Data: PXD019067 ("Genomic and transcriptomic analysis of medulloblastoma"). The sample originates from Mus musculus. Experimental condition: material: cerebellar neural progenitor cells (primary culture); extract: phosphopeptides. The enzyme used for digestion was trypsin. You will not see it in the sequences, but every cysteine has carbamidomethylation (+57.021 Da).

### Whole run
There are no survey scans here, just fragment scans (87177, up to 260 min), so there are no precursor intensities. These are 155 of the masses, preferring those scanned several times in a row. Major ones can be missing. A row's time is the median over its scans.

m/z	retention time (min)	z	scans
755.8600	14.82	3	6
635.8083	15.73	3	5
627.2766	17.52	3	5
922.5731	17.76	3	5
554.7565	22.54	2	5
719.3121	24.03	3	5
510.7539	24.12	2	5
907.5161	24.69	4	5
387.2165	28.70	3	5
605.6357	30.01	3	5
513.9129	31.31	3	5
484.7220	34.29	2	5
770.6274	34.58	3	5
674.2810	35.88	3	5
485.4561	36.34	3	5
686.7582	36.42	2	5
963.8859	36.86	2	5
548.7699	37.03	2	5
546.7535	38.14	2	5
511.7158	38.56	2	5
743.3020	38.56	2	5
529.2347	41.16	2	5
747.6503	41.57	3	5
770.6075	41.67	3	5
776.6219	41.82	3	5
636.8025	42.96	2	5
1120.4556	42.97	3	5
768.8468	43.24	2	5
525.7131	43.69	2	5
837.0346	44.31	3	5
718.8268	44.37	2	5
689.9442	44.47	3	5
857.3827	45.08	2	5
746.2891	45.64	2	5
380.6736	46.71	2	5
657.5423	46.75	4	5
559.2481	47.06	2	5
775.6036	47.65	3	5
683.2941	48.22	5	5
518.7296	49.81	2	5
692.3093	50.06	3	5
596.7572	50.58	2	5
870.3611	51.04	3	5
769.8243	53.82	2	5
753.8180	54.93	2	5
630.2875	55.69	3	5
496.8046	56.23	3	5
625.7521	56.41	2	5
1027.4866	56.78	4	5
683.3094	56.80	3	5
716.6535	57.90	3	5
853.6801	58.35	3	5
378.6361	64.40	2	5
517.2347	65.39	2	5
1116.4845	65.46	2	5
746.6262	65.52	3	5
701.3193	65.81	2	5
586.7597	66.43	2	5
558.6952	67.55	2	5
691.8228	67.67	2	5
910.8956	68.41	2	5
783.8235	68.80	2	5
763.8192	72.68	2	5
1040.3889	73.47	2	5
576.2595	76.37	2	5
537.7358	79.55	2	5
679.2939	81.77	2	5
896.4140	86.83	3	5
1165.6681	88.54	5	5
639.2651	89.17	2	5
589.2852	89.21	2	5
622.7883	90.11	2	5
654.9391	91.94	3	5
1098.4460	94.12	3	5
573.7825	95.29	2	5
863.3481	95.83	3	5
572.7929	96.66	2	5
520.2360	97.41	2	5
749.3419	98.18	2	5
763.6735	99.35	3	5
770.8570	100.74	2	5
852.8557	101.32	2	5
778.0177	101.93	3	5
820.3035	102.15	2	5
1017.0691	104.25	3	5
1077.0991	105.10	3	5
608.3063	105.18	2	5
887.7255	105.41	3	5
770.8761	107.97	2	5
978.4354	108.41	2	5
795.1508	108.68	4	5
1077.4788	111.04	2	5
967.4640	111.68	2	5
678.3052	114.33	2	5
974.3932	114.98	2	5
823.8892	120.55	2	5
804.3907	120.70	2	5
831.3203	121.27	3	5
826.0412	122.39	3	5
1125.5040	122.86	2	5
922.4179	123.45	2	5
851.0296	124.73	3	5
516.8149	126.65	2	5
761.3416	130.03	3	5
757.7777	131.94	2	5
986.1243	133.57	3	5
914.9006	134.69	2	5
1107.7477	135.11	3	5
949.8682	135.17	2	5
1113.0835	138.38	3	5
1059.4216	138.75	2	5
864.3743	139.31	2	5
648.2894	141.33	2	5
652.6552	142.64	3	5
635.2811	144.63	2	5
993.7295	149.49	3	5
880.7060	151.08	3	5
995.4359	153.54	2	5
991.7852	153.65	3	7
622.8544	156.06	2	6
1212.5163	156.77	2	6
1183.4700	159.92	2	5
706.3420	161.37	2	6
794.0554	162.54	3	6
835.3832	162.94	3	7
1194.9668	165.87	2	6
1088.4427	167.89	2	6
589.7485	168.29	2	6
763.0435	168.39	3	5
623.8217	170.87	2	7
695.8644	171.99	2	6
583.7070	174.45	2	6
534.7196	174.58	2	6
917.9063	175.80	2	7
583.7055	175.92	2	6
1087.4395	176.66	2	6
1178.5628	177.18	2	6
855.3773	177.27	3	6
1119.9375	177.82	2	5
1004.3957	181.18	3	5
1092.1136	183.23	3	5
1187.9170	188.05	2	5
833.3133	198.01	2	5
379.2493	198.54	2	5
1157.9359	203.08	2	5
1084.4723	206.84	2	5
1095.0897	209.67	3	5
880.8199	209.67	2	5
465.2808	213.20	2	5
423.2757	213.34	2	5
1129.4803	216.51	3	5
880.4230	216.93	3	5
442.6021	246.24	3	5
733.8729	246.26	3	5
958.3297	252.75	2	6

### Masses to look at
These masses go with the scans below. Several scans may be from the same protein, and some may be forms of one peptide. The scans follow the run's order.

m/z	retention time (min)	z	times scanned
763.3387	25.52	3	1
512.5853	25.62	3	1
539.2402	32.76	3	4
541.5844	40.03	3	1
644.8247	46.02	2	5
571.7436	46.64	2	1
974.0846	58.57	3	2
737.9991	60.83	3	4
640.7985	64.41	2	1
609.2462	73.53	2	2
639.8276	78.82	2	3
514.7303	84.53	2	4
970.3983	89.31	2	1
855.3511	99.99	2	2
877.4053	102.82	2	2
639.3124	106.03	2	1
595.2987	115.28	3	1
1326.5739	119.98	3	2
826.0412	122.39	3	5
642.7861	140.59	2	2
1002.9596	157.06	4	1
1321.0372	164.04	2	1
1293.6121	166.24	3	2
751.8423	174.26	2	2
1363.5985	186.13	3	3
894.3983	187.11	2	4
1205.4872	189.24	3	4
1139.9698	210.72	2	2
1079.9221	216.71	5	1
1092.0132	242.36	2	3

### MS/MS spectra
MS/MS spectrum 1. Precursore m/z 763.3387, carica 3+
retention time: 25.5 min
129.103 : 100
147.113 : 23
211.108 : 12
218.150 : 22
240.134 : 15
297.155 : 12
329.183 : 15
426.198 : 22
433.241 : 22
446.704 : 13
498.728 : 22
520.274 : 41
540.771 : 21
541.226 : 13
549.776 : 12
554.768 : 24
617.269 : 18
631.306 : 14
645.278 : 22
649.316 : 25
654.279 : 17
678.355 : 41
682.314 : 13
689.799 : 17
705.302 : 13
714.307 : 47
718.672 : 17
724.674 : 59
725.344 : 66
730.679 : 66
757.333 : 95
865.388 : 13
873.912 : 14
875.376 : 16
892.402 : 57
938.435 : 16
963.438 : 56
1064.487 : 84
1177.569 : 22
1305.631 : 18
Peak identities:
129.10 → y1-18
757.33 → precursor-18(3+)
1064.49 → y10
730.68 → precursor-98(3+)
892.40 → y8
963.44 → y9
520.27 → y5
649.32 → y6
147.11 → y1
433.24 → y4
426.20 → b4-18
218.15 → y2
1177.57 → y11
1305.63 → y13
689.80 → b13-18(2+)
654.28 → b12-18(2+)
938.44 → y18-98(2+)
875.38 → y8-17
329.18 → y3-17
631.31 → y6-18
873.91 → y17-98(2+)
865.39 → y16(2+)
446.70 → y8(2+)
541.23 → b5-18
297.16 → b3-18
Suggested sequence: EGKEDS(ph)EKGALTAQDESSQAK
Confidence: 0.99
From: A kinase (PRKA) anchor protein 8-like (Akap8l, Q5RL57)

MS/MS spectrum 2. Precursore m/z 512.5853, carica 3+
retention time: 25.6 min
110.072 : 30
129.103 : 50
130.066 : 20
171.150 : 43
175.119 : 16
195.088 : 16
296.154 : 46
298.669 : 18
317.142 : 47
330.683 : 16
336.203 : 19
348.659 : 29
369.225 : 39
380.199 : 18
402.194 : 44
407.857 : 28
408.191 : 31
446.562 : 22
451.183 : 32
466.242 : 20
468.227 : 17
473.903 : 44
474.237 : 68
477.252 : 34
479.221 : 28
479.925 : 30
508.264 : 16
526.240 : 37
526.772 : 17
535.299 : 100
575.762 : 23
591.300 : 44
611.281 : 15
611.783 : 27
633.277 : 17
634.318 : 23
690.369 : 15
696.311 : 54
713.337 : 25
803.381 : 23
Peak identities:
526.24 → y9(2+)
477.25 → y9-98(2+)
479.93 → precursor-98(3+)
110.07 → immonium H
380.20 → y7-98(2+)
175.12 → y1
690.37 → y6
Suggested sequence: VKQEPPS(ph)PPHSPR
Confidence: 0.90
From: Heat shock factor protein 1 (Hsf1, P38532)

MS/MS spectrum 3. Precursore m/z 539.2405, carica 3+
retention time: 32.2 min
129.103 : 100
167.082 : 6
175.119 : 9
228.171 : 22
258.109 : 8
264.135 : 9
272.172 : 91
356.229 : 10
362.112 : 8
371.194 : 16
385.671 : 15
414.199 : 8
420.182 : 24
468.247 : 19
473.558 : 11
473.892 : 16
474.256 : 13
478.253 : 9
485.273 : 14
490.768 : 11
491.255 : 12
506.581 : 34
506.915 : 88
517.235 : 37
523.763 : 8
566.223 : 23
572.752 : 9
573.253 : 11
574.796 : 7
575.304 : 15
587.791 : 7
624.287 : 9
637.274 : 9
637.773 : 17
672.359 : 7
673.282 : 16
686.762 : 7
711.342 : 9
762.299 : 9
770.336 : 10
Compared with scan 2, this peptide measures about 79.97 Da heavier. The peaks in common include scan 2's y1. Moved by the same mass, divided by the ion's charge: scan 2's y6 to 770.34, y9(2+) to 566.22.
Peak identities:
272.17 → y2
517.24 → y9-98(2+)
506.58 → precursor-98(3+)
420.18 → y7-98(2+)
566.22 → y9(2+)
228.17 → b2
468.25 → b4-17
673.28 → y5
385.67 → y6(2+)
575.30 → y5-98
485.27 → b4
356.23 → b3
770.34 → y6
478.25 → y4-98
175.12 → y1
258.11 → internal QE
362.11 → internal PPS(ph)
672.36 → y6-98
Suggested sequence: VKQEPPS(ph)PPHS(ph)PR
Confidence: 0.99
From: Heat shock factor protein 1 (Hsf1, P38532)

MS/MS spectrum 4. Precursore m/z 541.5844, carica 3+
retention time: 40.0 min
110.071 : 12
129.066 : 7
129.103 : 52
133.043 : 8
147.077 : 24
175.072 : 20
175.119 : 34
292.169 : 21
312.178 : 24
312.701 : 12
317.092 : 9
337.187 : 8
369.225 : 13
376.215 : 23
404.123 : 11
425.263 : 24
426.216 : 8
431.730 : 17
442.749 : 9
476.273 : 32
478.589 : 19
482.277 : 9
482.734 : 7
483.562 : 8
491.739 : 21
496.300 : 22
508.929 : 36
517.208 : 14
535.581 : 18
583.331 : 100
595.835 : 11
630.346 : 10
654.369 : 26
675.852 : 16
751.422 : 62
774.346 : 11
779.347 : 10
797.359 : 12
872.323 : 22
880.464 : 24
Peak identities:
583.33 → y5
751.42 → y7
508.93 → precursor-98(3+)
175.12 → y1
654.37 → y6
880.46 → y8
425.26 → y3
312.18 → y2
147.08 → a2
376.22 → y7(2+)
872.32 → b7
496.30 → y4
292.17 → y5(2+)
175.07 → b2
535.58 → precursor-18(3+)
431.73 → y8-18(2+)
675.85 → y12-98(2+)
517.21 → b5-98
110.07 → immonium H
595.84 → y11-98(2+)
774.35 → b7-98
404.12 → b4-98
317.09 → b3-18
133.04 → immonium C(cam)
483.56 → y12(3+)
Suggested sequence: SSCS(ph)IKEPASALHR
Confidence: 0.99
From: Pleckstrin homology domain-containing family A member 3 (Plekha3, Q9ERS4)

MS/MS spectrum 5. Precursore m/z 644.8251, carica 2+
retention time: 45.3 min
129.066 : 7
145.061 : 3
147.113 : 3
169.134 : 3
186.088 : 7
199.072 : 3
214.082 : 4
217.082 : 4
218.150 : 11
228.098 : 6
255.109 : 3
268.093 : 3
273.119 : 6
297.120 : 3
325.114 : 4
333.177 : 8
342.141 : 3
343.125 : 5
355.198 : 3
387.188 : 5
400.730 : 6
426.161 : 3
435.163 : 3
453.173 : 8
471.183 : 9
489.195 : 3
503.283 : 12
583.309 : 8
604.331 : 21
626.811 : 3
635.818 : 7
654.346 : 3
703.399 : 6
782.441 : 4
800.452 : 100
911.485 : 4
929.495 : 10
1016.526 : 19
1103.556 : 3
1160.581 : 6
Peak identities: nothing assigned
Suggested sequence: unassigned

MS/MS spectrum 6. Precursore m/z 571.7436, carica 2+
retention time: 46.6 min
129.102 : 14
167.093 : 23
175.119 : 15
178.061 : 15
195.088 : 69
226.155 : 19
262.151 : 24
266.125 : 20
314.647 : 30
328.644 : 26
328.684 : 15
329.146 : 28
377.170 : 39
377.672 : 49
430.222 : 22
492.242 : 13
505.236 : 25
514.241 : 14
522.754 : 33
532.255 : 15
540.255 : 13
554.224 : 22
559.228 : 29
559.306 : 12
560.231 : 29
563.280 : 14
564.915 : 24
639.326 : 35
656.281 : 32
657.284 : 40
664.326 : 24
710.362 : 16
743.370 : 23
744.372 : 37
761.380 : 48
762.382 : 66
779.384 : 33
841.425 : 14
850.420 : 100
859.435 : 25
Peak identities:
850.42 → y8-98
195.09 → b2
639.33 → y5
779.38 → y7-98
522.75 → precursor-98(2+)
167.09 → a2
266.13 → b3
710.36 → y6
175.12 → y1
Suggested sequence: GHAS(ph)APYFGR
Confidence: 0.99
From: NADH dehydrogenase [ubiquinone] 1 alpha subcomplex assembly factor 2 (Ndufaf2, Q59J78)

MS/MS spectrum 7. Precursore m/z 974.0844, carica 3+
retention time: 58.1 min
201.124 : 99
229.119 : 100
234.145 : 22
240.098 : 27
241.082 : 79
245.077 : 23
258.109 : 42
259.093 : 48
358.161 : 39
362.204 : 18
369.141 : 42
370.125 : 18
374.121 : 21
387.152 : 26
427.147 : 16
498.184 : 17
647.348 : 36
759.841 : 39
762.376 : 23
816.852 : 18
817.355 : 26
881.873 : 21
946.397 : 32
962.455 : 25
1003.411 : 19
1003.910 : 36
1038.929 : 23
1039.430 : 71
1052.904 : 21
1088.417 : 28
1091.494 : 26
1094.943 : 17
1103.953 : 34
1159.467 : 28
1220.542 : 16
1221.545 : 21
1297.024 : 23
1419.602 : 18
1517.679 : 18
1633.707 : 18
Peak identities:
817.36 → y17-18(2+)
1633.71 → y17-18
Suggested sequence: TSPADHGGSVGSESGGSAVDS(ph)VAGEHSVSGR
Confidence: 0.15
Other contenders: TS(ph)PADHGGSVGSESGGSAVDSVAGEHSVSGR (prob. 0.10); TSPADHGGSVGSESGGSAVDSVAGEHS(ph)VSGR (prob. 0.10); T(ph)SPADHGGSVGSESGGSAVDSVAGEHSVSGR (prob. 0.05); none of these (prob. 0.60)
From: E3 ubiquitin-protein ligase UBR4 (Ubr4, A2AN08), if the peptide is right

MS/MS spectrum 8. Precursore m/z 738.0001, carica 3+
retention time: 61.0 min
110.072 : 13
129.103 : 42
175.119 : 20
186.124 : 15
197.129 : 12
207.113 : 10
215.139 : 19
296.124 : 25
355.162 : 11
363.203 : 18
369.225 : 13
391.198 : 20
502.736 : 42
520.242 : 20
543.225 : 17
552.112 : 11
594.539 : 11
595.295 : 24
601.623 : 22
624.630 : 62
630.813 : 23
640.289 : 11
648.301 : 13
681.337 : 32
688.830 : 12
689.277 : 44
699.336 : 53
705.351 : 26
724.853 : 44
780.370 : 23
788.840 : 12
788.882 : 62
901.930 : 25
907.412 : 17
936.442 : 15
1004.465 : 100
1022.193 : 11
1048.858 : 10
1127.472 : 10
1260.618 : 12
Peak identities:
1004.47 → y10
788.88 → y16(2+)
724.85 → y15(2+)
502.74 → y10(2+)
681.34 → y14(2+)
705.35 → y7
901.93 → y18(2+)
595.30 → y12(2+)
630.81 → y13(2+)
780.37 → y16-17(2+)
601.62 → y18(3+)
175.12 → y1
215.14 → a2
907.41 → y9
936.44 → y19-98(2+)
186.12 → internal GK
1260.62 → y13
355.16 → internal PEQ
Suggested sequence: ELS(ph)PEQSTAGKPSDGSSALDR
Confidence: 0.99
From: Guanine nucleotide-binding protein-like 3 (Gnl3, Q8CI11)

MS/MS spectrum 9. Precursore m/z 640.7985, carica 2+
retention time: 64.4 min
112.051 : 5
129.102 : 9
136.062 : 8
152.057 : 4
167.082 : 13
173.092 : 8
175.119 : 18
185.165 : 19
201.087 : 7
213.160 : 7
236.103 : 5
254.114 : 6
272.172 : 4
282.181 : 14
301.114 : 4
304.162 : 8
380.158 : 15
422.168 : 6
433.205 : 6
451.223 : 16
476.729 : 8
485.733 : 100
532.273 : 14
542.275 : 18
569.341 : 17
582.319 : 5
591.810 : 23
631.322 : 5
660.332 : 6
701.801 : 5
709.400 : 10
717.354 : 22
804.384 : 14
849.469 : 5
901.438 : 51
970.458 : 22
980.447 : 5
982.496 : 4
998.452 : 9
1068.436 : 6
Peak identities:
485.73 → y9-98(2+)
901.44 → y8
591.81 → precursor-98(2+)
970.46 → y9-98
717.35 → y6
185.17 → a2
542.28 → y10-98(2+)
175.12 → y1
451.22 → y8(2+)
380.16 → b3
804.38 → y7
532.27 → y4
282.18 → b3-98
304.16 → y2
213.16 → b2
1068.44 → y9
660.33 → y5
433.21 → y3
Suggested sequence: VLS(ph)PSGQVEER
Confidence: 0.99
From: rRNA methyltransferase 3, mitochondrial (Mrm3, Q5ND52)

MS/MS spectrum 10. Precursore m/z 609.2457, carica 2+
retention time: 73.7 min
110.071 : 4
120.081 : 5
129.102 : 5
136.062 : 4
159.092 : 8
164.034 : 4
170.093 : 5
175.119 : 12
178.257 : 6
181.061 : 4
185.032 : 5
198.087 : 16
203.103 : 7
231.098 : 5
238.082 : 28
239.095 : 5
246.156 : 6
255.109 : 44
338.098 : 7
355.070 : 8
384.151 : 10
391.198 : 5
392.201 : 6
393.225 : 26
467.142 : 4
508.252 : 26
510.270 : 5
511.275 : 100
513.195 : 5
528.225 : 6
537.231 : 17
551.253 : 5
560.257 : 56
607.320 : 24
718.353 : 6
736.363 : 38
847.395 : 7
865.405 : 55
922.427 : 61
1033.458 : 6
Peak identities:
922.43 → y8
560.26 → precursor-98(2+)
865.41 → y7
255.11 → b3-98
736.36 → y6
508.25 → y4
393.23 → y3
607.32 → y5
198.09 → b2-98
175.12 → y1
384.15 → b4-98
847.40 → y7-18
718.35 → y6-18
1033.46 → y9-17
246.16 → y2
513.20 → b5-98
120.08 → immonium F
Suggested sequence: S(ph)QGEEVDFAR
Confidence: 0.99
From: N(G),N(G)-dimethylarginine dimethylaminohydrolase 1 (Ddah1, Q9CWS0)

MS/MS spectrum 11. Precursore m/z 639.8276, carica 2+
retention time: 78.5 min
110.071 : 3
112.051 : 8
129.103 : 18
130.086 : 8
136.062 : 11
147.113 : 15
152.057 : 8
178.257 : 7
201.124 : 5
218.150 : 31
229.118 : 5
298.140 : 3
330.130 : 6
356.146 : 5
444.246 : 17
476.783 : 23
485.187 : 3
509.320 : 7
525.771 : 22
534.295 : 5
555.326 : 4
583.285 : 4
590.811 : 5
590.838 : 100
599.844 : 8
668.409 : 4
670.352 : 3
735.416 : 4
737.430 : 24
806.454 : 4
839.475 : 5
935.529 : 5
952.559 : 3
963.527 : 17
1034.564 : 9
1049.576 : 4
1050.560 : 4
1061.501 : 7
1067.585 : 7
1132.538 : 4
Peak identities:
590.84 → precursor-98(2+)
218.15 → y2
737.43 → b7-98
476.78 → y9-98(2+)
525.77 → y9(2+)
129.10 → y1-18
963.53 → b9-98
444.25 → y4
147.11 → y1
1034.56 → b10-98
130.09 → y1-17
1061.50 → b9
1067.59 → y10-98
534.30 → y10-98(2+)
229.12 → b2
839.48 → y8-98
201.12 → a2
583.29 → y10(2+)
668.41 → b6
1132.54 → b10
555.33 → b5
298.14 → internal PEA
952.56 → y9-98
Suggested sequence: IDIGRLS(ph)PEAK
Confidence: 0.99
From: Tuberin (Tsc2, Q61037)

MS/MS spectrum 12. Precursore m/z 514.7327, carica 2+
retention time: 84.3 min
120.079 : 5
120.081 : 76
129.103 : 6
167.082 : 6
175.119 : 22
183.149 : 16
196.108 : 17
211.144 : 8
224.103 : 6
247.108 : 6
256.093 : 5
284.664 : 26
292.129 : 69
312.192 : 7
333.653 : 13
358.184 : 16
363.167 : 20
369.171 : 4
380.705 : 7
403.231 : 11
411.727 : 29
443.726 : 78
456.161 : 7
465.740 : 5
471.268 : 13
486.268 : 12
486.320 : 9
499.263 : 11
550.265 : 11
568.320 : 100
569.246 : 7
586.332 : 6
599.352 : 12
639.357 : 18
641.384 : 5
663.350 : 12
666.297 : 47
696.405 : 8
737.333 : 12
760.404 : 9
Peak identities:
568.32 → y6-98
120.08 → immonium F
292.13 → b3
666.30 → y6
284.66 → y6-98(2+)
175.12 → y1
363.17 → b4
639.36 → y7-98
183.15 → internal PI-28
358.18 → y4-98
471.27 → y5-98
333.65 → y6(2+)
737.33 → y7
211.14 → internal PI
569.25 → y5
456.16 → y4
465.74 → precursor-98(2+)
369.17 → y7(2+)
Suggested sequence: SGFAPIGGS(ph)R
Confidence: 0.99
From: Type II inositol 1,4,5-trisphosphate 5-phosphatase (Inpp5b, Q8K337)

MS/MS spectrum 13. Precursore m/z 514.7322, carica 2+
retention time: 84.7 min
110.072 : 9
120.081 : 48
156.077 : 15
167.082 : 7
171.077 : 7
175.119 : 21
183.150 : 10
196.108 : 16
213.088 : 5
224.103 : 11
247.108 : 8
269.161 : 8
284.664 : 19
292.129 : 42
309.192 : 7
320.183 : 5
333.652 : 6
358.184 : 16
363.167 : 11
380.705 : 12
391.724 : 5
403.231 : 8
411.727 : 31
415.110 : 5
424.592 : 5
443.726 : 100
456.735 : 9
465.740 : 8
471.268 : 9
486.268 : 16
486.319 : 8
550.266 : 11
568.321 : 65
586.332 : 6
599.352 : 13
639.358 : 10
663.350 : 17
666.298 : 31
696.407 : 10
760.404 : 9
Same precursor as scan 12 and at about the same time. Shared peaks include that scan's b3, b4, y1, y6 and y6(2+).
Peak identities:
568.32 → y6-98
120.08 → immonium F
292.13 → b3
666.30 → y6
175.12 → y1
284.66 → y6-98(2+)
358.18 → y4-98
363.17 → b4
639.36 → y7-98
471.27 → y5-98
465.74 → precursor-98(2+)
333.65 → y6(2+)
320.18 → y7-98(2+)
Suggested sequence: SGFAPIGGS(ph)R
Confidence: 0.99
From: Type II inositol 1,4,5-trisphosphate 5-phosphatase (Inpp5b, Q8K337)

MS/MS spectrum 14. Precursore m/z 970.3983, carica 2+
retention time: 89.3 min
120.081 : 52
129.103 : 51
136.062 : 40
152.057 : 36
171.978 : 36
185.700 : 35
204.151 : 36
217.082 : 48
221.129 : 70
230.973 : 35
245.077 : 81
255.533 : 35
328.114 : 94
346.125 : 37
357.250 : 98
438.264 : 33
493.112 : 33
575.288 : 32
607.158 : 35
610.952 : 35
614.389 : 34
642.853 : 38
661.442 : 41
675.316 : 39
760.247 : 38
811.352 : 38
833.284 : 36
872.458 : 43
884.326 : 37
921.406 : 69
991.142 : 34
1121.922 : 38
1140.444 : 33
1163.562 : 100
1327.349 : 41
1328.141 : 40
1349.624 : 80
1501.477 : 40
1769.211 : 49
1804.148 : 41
Peak identities:
1163.56 → y10-98
357.25 → y3
328.11 → b3-18
245.08 → b2
1349.62 → y12-98
921.41 → precursor-98(2+)
120.08 → immonium F
129.10 → y1-18
217.08 → a2
675.32 → y12-98(2+)
346.13 → b3
614.39 → y5
Suggested sequence: DETFGEYSDS(ph)DEKPLK
Confidence: 0.55
Other contenders: DETFGEYS(ph)DSDEKPLK (prob. 0.35)
From: Neural cell adhesion molecule L1-like protein (Chl1, P70232)

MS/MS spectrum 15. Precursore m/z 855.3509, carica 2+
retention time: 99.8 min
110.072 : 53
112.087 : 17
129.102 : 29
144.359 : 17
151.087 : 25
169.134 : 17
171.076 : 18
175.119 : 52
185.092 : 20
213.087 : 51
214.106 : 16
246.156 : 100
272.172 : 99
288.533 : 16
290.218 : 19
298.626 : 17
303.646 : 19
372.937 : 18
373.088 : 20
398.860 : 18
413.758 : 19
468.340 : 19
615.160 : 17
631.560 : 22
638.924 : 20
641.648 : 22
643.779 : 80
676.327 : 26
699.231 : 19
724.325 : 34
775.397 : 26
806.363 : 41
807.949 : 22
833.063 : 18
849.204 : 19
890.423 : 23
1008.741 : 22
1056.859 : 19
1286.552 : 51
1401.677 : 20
Peak identities:
246.16 → y2
643.78 → y12-98(2+)
175.12 → y1
1286.55 → y12-98
806.36 → precursor-98(2+)
676.33 → y6
775.40 → y7
890.42 → y8
112.09 → immonium R-17
Suggested sequence: IPDPDS(ph)DDVSEVDAR
Confidence: 0.90
From: SWI/SNF-related matrix-associated actin-dependent regulator of chromatin subfamily A member 4 (Smarca4, Q3TKT4)

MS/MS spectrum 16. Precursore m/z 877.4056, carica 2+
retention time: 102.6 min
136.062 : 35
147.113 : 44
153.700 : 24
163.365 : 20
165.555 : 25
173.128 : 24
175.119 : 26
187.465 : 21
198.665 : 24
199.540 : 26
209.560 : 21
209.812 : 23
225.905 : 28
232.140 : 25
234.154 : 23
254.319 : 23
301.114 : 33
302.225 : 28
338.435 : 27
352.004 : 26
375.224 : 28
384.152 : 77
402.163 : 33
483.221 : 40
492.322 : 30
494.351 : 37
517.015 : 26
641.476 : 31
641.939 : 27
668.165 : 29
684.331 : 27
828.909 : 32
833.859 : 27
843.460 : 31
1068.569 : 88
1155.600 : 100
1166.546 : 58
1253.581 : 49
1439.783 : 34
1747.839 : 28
Peak identities:
1155.60 → y11-98
1068.57 → y10-98
384.15 → b4-18
1166.55 → y10
1253.58 → y11
147.11 → y1
483.22 → b5-18
402.16 → b4
301.11 → b3
843.46 → y8-98
375.22 → y3
Suggested sequence: DGQTVSPQSAT(ph)NLEVK
Confidence: 0.50
Other contenders: DGQTVSPQS(ph)ATNLEVK (prob. 0.40)
From: Electroneutral sodium bicarbonate exchanger 1 (Slc4a8, Q8JZR6)

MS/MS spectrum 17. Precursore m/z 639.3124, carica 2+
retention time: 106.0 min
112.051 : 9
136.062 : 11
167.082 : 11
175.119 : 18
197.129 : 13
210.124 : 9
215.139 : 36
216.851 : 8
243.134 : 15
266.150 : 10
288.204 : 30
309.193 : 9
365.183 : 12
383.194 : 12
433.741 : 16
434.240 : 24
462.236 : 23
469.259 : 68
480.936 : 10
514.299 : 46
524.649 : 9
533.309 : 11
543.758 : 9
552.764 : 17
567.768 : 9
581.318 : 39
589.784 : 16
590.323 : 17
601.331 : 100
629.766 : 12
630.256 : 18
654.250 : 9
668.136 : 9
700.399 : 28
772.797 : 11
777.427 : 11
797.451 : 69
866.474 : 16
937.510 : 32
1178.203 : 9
Peak identities:
601.33 → y5
797.45 → y7
469.26 → y9-98(2+)
514.30 → y4
215.14 → a2
937.51 → y9-98
288.20 → y2
700.40 → y6
175.12 → y1
590.32 → precursor-98(2+)
866.47 → y8-98
433.74 → y8-98(2+)
243.13 → b2
197.13 → internal PV
383.19 → b4-98
Suggested sequence: ELAS(ph)PVSPELR
Confidence: 0.99
From: E3 ubiquitin-protein ligase UBR4 (Ubr4, A2AN08)

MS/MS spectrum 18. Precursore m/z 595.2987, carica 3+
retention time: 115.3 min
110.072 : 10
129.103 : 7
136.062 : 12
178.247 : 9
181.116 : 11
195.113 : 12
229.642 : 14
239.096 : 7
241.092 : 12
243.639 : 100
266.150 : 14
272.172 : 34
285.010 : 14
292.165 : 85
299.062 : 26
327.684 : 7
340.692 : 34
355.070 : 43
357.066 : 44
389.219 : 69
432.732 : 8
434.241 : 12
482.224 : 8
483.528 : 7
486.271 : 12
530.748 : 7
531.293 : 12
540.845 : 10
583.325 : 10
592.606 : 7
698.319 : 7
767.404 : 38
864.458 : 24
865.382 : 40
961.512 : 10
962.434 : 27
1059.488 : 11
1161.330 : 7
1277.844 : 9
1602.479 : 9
Peak identities:
292.17 → internal PPP
389.22 → internal PPPP
865.38 → y7
767.40 → y7-98
272.17 → y2
962.43 → y8
864.46 → y8-98
266.15 → internal APP
531.29 → b6
486.27 → internal PPPPP
434.24 → b5
1059.49 → y9
583.33 → internal PPPPPP
961.51 → y9-98
432.73 → y8-98(2+)
Suggested sequence: AAPPPPPPPPPLESS(ph)PR
Confidence: 0.55
Other contenders: AAPPPPPPPPPLES(ph)SPR (prob. 0.35)
From: E3 ubiquitin-protein ligase UBR4 (Ubr4, A2AN08)

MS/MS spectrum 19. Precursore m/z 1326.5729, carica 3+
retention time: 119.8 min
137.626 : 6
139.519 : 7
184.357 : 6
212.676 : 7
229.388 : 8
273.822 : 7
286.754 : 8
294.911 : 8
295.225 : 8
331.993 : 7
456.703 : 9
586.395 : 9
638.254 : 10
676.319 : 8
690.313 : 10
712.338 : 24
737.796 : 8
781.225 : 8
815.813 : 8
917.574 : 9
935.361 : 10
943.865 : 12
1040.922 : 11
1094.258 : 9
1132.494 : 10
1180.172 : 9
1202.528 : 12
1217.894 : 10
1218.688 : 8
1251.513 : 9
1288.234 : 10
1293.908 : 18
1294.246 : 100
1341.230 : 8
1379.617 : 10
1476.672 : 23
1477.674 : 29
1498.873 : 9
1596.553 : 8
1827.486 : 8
Peak identities:
1477.67 → y16 isotope
712.34 → y8
1476.67 → y16
1293.91 → precursor-98(3+)
943.87 → b15-98(2+)
1202.53 → b20-98(2+)
1040.92 → b17-98(2+)
690.31 → y15(2+)
1379.62 → y15
1251.51 → b20(2+)
Suggested sequence: NDS(ph)EEEERERDEEQEPPPLLPPPASGEEPGPGGGDR
Confidence: 0.60
Other contenders: none of these (prob. 0.40)
From: PAX3- and PAX7-binding protein 1 (Paxbp1, P58501), if the peptide is right

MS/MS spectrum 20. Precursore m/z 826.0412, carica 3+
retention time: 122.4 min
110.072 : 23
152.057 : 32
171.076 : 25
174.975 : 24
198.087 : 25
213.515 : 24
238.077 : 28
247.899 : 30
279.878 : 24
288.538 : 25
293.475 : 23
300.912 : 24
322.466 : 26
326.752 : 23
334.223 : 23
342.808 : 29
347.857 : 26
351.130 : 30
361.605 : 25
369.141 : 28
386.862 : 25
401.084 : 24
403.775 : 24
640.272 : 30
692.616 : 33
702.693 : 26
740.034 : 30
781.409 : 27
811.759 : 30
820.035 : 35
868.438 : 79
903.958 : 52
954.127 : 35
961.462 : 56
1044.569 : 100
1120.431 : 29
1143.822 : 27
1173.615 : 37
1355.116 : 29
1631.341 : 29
Peak identities:
1044.57 → y9
868.44 → y15(2+)
961.46 → y17(2+)
903.96 → y16(2+)
1173.62 → y10
820.04 → precursor-18(3+)
198.09 → b2-98
110.07 → immonium H
Suggested sequence: QS(ph)STADAPEAQHEPGITITEWK
Confidence: 0.50
Other contenders: QSS(ph)TADAPEAQHEPGITITEWK (prob. 0.30); QSST(ph)ADAPEAQHEPGITITEWK (prob. 0.10)
From: Phosphorylase b kinase regulatory subunit beta (Phkb, Q7TSH2)

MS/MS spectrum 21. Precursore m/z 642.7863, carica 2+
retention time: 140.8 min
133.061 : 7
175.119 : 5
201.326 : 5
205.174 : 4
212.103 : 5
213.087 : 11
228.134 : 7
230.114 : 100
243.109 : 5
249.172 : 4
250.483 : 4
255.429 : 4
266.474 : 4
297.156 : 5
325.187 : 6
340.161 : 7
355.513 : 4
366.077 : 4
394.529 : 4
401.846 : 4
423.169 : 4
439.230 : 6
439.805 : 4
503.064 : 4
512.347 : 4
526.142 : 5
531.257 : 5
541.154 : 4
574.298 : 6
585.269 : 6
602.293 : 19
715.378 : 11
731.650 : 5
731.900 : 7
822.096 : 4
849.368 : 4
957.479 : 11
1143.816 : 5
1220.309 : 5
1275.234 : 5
Peak identities: nothing assigned
Suggested sequence: unknown

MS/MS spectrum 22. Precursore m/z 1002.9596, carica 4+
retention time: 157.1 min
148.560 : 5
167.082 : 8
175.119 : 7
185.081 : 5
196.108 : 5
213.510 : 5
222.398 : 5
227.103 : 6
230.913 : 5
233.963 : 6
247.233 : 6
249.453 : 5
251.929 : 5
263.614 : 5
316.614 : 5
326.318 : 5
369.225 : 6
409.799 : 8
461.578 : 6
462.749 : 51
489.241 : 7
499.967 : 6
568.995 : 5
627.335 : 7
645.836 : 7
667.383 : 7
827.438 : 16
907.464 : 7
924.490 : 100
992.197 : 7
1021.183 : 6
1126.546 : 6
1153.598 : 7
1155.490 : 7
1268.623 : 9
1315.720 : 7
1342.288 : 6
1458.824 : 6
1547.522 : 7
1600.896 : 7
Peak identities:
924.49 → y8
462.75 → y8(2+)
827.44 → y7
1268.62 → y11
489.24 → y4
1153.60 → y10
907.46 → y8-17
175.12 → y1
227.10 → internal EP
Suggested sequence: GAEPS(ph)PGGTPQPSRPGS(ph)PTGPPEVITEDTQPPQLGQER
Confidence: 0.25
Other contenders: GAEPS(ph)PGGT(ph)PQPSRPGSPTGPPEVITEDTQPPQLGQER (prob. 0.10); GAEPSPGGT(ph)PQPSRPGS(ph)PTGPPEVITEDTQPPQLGQER (prob. 0.10); none of these (prob. 0.55)
From: B-cell CLL/lymphoma 7 protein family member C (Bcl7c, O08664), if the peptide is right

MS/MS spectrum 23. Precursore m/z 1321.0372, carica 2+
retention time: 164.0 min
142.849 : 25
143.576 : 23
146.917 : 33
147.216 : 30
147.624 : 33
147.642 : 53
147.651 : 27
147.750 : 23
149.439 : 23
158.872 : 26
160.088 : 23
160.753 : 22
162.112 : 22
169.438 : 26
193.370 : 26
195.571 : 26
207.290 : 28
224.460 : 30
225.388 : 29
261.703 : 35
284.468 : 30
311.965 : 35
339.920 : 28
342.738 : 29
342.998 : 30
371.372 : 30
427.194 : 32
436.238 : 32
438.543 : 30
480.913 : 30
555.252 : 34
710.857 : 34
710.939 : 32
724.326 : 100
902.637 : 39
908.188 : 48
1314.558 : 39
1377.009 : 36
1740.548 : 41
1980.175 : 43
Peak identities:
724.33 → b8
427.19 → b5
Suggested sequence: NPGASPAEPLCVENDSSSLEDAS(ph)TN
Confidence: 0.45
Other contenders: NPGASPAEPLCVENDSSSLEDAST(ph)N (prob. 0.05); none of these (prob. 0.50)
From: Kinesin light chain (Klc1, Q8CD76), if the peptide is right

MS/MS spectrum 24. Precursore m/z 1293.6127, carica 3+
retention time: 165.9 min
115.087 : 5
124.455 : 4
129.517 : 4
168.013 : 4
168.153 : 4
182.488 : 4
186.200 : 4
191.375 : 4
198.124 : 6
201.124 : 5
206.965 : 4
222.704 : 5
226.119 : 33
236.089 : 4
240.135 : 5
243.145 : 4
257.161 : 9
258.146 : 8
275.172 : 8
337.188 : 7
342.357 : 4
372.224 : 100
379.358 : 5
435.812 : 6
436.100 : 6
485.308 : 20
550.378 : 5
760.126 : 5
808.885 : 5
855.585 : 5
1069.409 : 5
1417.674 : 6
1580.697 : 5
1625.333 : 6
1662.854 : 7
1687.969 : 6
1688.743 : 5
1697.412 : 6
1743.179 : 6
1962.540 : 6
Peak identities: nothing assigned
Suggested sequence: unidentified

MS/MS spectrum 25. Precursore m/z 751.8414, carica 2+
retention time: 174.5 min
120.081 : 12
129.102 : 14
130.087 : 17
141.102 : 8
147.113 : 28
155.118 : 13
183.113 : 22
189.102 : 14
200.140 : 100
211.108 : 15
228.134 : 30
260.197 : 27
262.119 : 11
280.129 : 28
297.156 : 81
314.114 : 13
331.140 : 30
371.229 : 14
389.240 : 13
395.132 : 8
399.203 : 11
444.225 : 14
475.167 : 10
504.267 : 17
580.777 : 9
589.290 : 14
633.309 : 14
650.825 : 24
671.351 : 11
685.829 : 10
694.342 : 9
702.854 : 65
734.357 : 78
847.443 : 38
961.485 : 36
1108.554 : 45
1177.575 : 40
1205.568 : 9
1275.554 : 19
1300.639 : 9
Peak identities:
200.14 → a2
297.16 → b3-98
734.36 → y6
702.85 → precursor-98(2+)
1108.55 → y9
1177.58 → y10-98
847.44 → y7
961.49 → y8
228.13 → b2
147.11 → y1
260.20 → y2
1275.55 → y10
504.27 → y4
130.09 → y1-17
211.11 → b2-17
371.23 → y3-18
633.31 → y5
589.29 → y10-98(2+)
444.23 → b4-98
129.10 → y1-18
389.24 → y3
120.08 → immonium F
262.12 → internal FN
671.35 → b6-98
475.17 → internal TEDE
395.13 → b3
Suggested sequence: NLS(ph)FNITEDELK
Confidence: 0.99
From: Nucleolin (Ncl, P09405)

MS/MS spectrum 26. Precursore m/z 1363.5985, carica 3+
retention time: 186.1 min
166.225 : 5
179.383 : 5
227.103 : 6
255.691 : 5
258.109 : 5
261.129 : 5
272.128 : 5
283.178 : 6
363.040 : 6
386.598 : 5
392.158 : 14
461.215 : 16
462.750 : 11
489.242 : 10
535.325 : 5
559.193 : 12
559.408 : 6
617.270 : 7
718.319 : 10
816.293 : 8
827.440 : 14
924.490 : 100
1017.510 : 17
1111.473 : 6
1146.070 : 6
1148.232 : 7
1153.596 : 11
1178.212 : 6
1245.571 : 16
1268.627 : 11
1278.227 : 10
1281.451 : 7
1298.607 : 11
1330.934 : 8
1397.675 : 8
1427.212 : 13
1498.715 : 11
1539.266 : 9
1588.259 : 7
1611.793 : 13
Peak identities:
924.49 → y8
1017.51 → y18(2+)
827.44 → y7
1611.79 → y14
1498.72 → y13
1153.60 → y10
462.75 → y8(2+)
1268.63 → y11
489.24 → y4
1539.27 → y29-98(2+)
816.29 → b9-98
1330.93 → precursor-98(3+)
1397.68 → y12
1588.26 → y29(2+)
227.10 → internal EP
258.11 → b3
Suggested sequence: GAEPS(ph)PGGT(ph)PQPSRPGS(ph)PTGPPEVITEDTQPPQLGQER
Confidence: 0.65
Other contenders: GAEPS(ph)PGGT(ph)PQPS(ph)RPGSPTGPPEVITEDTQPPQLGQER (prob. 0.15); GAEPS(ph)PGGT(ph)PQPSRPGSPT(ph)GPPEVITEDTQPPQLGQER (prob. 0.05); none of these (prob. 0.15)
From: B-cell CLL/lymphoma 7 protein family member C (Bcl7c, O08664)

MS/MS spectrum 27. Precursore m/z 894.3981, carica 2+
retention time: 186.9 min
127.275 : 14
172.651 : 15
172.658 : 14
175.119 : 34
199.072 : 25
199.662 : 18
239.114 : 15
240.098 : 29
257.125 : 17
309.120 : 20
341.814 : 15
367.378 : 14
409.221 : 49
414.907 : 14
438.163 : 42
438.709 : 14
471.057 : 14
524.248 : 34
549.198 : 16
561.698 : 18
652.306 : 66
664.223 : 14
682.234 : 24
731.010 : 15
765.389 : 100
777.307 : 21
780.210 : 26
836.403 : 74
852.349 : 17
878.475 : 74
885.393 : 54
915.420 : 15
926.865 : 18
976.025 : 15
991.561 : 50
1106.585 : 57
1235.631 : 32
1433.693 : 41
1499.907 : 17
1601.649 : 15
Peak identities:
765.39 → y6
878.48 → y7
652.31 → y5
1106.59 → y9
885.39 → precursor-18(2+)
991.56 → y8
409.22 → y3
1433.69 → y12-98
524.25 → y4
175.12 → y1
1235.63 → y10
240.10 → b2-17
780.21 → b6-17
257.13 → b2
239.11 → b2-18
Suggested sequence: QQS(ph)EEDLLLQDFSR
Confidence: 0.99
From: Translocon-associated protein subunit gamma (Ssr3, Q9DCF9)

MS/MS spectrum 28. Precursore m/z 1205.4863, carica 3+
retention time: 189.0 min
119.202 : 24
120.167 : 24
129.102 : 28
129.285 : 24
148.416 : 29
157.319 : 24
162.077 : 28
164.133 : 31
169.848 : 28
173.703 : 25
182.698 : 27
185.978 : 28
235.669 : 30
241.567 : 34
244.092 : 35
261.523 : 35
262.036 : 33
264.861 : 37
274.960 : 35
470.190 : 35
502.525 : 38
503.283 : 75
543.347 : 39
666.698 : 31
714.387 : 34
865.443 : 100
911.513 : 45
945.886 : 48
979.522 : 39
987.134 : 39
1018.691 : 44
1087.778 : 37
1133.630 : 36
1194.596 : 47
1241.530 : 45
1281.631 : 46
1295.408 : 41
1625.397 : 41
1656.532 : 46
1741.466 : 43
Peak identities:
865.44 → y7
503.28 → y4
1194.60 → y10
1281.63 → y11
129.10 → y1-18
Suggested sequence: EQT(ph)GQMADHLEGLS(ph)SDDEETSTDITNFNLEK
Confidence: 0.25
Other contenders: EQT(ph)GQMADHLEGLSS(ph)DDEETSTDITNFNLEK (prob. 0.20); EQTGQMADHLEGLS(ph)S(ph)DDEETSTDITNFNLEK (prob. 0.10); none of these (prob. 0.45)
From: PAX3- and PAX7-binding protein 1 (Paxbp1, P58501), if the peptide is right

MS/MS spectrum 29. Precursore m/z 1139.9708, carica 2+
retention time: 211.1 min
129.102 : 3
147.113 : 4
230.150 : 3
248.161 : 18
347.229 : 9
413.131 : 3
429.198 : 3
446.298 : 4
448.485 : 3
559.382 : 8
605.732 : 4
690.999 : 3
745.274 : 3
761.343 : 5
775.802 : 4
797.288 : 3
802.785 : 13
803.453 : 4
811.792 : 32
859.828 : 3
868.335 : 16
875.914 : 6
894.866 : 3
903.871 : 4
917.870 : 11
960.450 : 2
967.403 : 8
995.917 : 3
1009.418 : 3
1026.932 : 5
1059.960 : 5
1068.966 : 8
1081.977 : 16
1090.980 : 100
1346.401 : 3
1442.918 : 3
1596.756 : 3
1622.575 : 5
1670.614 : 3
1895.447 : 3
Peak identities:
1090.98 → precursor-98(2+)
248.16 → y2
347.23 → y3
559.38 → y5
1622.58 → b14-98
803.45 → y7
147.11 → y1
446.30 → y4
230.15 → y2-18
129.10 → y1-18
429.20 → internal IAED
Suggested sequence: S(ph)GEDEQQEQT(ph)IAEDLVVTK
Confidence: 0.90
From: Proliferation-associated protein 2G4 (Pa2g4, P50580)

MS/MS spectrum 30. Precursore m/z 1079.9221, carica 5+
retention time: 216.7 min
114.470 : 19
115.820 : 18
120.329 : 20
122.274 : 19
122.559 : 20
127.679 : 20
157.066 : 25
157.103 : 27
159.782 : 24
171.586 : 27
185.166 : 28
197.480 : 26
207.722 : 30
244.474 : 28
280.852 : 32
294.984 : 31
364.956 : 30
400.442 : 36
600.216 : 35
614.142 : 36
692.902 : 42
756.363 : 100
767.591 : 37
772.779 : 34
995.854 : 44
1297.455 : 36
Peak identities: nothing assigned
Suggested sequence: unknown

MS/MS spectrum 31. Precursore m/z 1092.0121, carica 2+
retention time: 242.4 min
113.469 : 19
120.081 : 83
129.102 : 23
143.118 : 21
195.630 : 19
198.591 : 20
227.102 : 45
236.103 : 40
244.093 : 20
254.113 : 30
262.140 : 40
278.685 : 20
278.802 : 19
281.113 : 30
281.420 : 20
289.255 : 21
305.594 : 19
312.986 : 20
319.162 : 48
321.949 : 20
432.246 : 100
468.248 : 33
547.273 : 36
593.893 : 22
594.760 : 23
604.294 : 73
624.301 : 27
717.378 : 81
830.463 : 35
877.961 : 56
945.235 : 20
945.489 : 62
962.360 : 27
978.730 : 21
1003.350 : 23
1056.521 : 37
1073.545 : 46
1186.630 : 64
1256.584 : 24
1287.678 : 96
Peak identities:
432.25 → y4
1287.68 → y12
717.38 → y7
604.29 → y6
1186.63 → y11
945.49 → y9
877.96 → y16(2+)
319.16 → y3
1073.55 → y10
227.10 → internal PE
262.14 → y2
1056.52 → y10-17
547.27 → y5
830.46 → y8
468.25 → internal PELQ
129.10 → y1-18
244.09 → b3-18
Suggested sequence: SSSS(ph)PELQTLQDILGDLGDK
Confidence: 0.50
Other contenders: SSS(ph)SPELQTLQDILGDLGDK (prob. 0.20); SS(ph)SSPELQTLQDILGDLGDK (prob. 0.15); S(ph)SSSPELQTLQDILGDLGDK (prob. 0.10)
From: Tuberin (Tsc2, Q61037)

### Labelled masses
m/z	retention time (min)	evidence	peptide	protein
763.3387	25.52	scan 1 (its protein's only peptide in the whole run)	EGKEDS(ph)EKGALTAQDESSQAK	Akap8l (rests on one peptide)
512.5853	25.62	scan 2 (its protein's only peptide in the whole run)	VKQEPPS(ph)PPHSPR	Hsf1 (rests on one peptide)
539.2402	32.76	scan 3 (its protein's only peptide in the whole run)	VKQEPPS(ph)PPHS(ph)PR	Hsf1 (rests on one peptide)
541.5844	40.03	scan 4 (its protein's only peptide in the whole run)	SSCS(ph)IKEPASALHR	Plekha3 (rests on one peptide)
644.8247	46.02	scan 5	not assigned	-
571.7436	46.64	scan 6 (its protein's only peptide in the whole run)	GHAS(ph)APYFGR	Ndufaf2 (rests on one peptide)
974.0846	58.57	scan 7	TSPADHGGSVGSESGGSAVDS(ph)VAGEHSVSGR (only a guess)	Ubr4, if the peptide is right
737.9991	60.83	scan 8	ELS(ph)PEQSTAGKPSDGSSALDR	Gnl3
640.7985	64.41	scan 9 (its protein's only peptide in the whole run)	VLS(ph)PSGQVEER	Mrm3 (rests on one peptide)
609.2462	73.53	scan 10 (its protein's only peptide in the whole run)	S(ph)QGEEVDFAR	Ddah1 (rests on one peptide)
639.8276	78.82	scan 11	IDIGRLS(ph)PEAK	Tsc2
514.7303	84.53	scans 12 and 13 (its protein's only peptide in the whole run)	SGFAPIGGS(ph)R	Inpp5b (rests on one peptide)
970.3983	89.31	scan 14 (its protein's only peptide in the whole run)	DETFGEYSDS(ph)DEKPLK (site uncertain)	Chl1 (rests on one peptide)
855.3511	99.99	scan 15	IPDPDS(ph)DDVSEVDAR	Smarca4
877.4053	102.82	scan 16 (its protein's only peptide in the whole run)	DGQTVSPQSAT(ph)NLEVK (site uncertain)	Slc4a8 (rests on one peptide)
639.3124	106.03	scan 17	ELAS(ph)PVSPELR	Ubr4
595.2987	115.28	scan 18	AAPPPPPPPPPLESS(ph)PR (site uncertain)	Ubr4
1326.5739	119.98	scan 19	NDS(ph)EEEERERDEEQEPPPLLPPPASGEEPGPGGGDR (uncertain)	Paxbp1, if the peptide is right
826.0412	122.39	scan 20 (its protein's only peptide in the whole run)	QS(ph)STADAPEAQHEPGITITEWK (site uncertain)	Phkb (rests on one peptide)
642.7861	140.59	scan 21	not assigned	-
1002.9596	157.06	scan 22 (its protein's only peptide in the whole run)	GAEPS(ph)PGGTPQPSRPGS(ph)PTGPPEVITEDTQPPQLGQER (only a guess)	Bcl7c, if the peptide is right (rests on one peptide)
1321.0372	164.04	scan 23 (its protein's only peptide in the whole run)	NPGASPAEPLCVENDSSSLEDAS(ph)TN (only a guess)	Klc1, if the peptide is right (rests on one peptide)
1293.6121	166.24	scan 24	not assigned	-
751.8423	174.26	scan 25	NLS(ph)FNITEDELK	Ncl
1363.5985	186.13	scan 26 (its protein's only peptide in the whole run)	GAEPS(ph)PGGT(ph)PQPSRPGS(ph)PTGPPEVITEDTQPPQLGQER (site uncertain)	Bcl7c (rests on one peptide)
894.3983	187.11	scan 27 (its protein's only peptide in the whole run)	QQS(ph)EEDLLLQDFSR	Ssr3 (rests on one peptide)
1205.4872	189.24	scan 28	EQT(ph)GQMADHLEGLS(ph)SDDEETSTDITNFNLEK (only a guess)	Paxbp1, if the peptide is right
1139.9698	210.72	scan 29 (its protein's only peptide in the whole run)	S(ph)GEDEQQEQT(ph)IAEDLVVTK	Pa2g4 (rests on one peptide)
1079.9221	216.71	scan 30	not assigned	-
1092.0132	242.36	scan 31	SSSS(ph)PELQTLQDILGDLGDK (site uncertain)	Tsc2

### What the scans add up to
- Scans 11 and 31: 2 peptides of Tuberin (Tsc2, Q61037). These scans cover residues 1386-1416 of its 1814 residues.
- Scans 17 and 18: 2 peptides of E3 ubiquitin-protein ligase UBR4 (Ubr4, A2AN08). These scans cover residues 175-185 and 606-622 of its 5180 residues. Scan 7 may belong here too.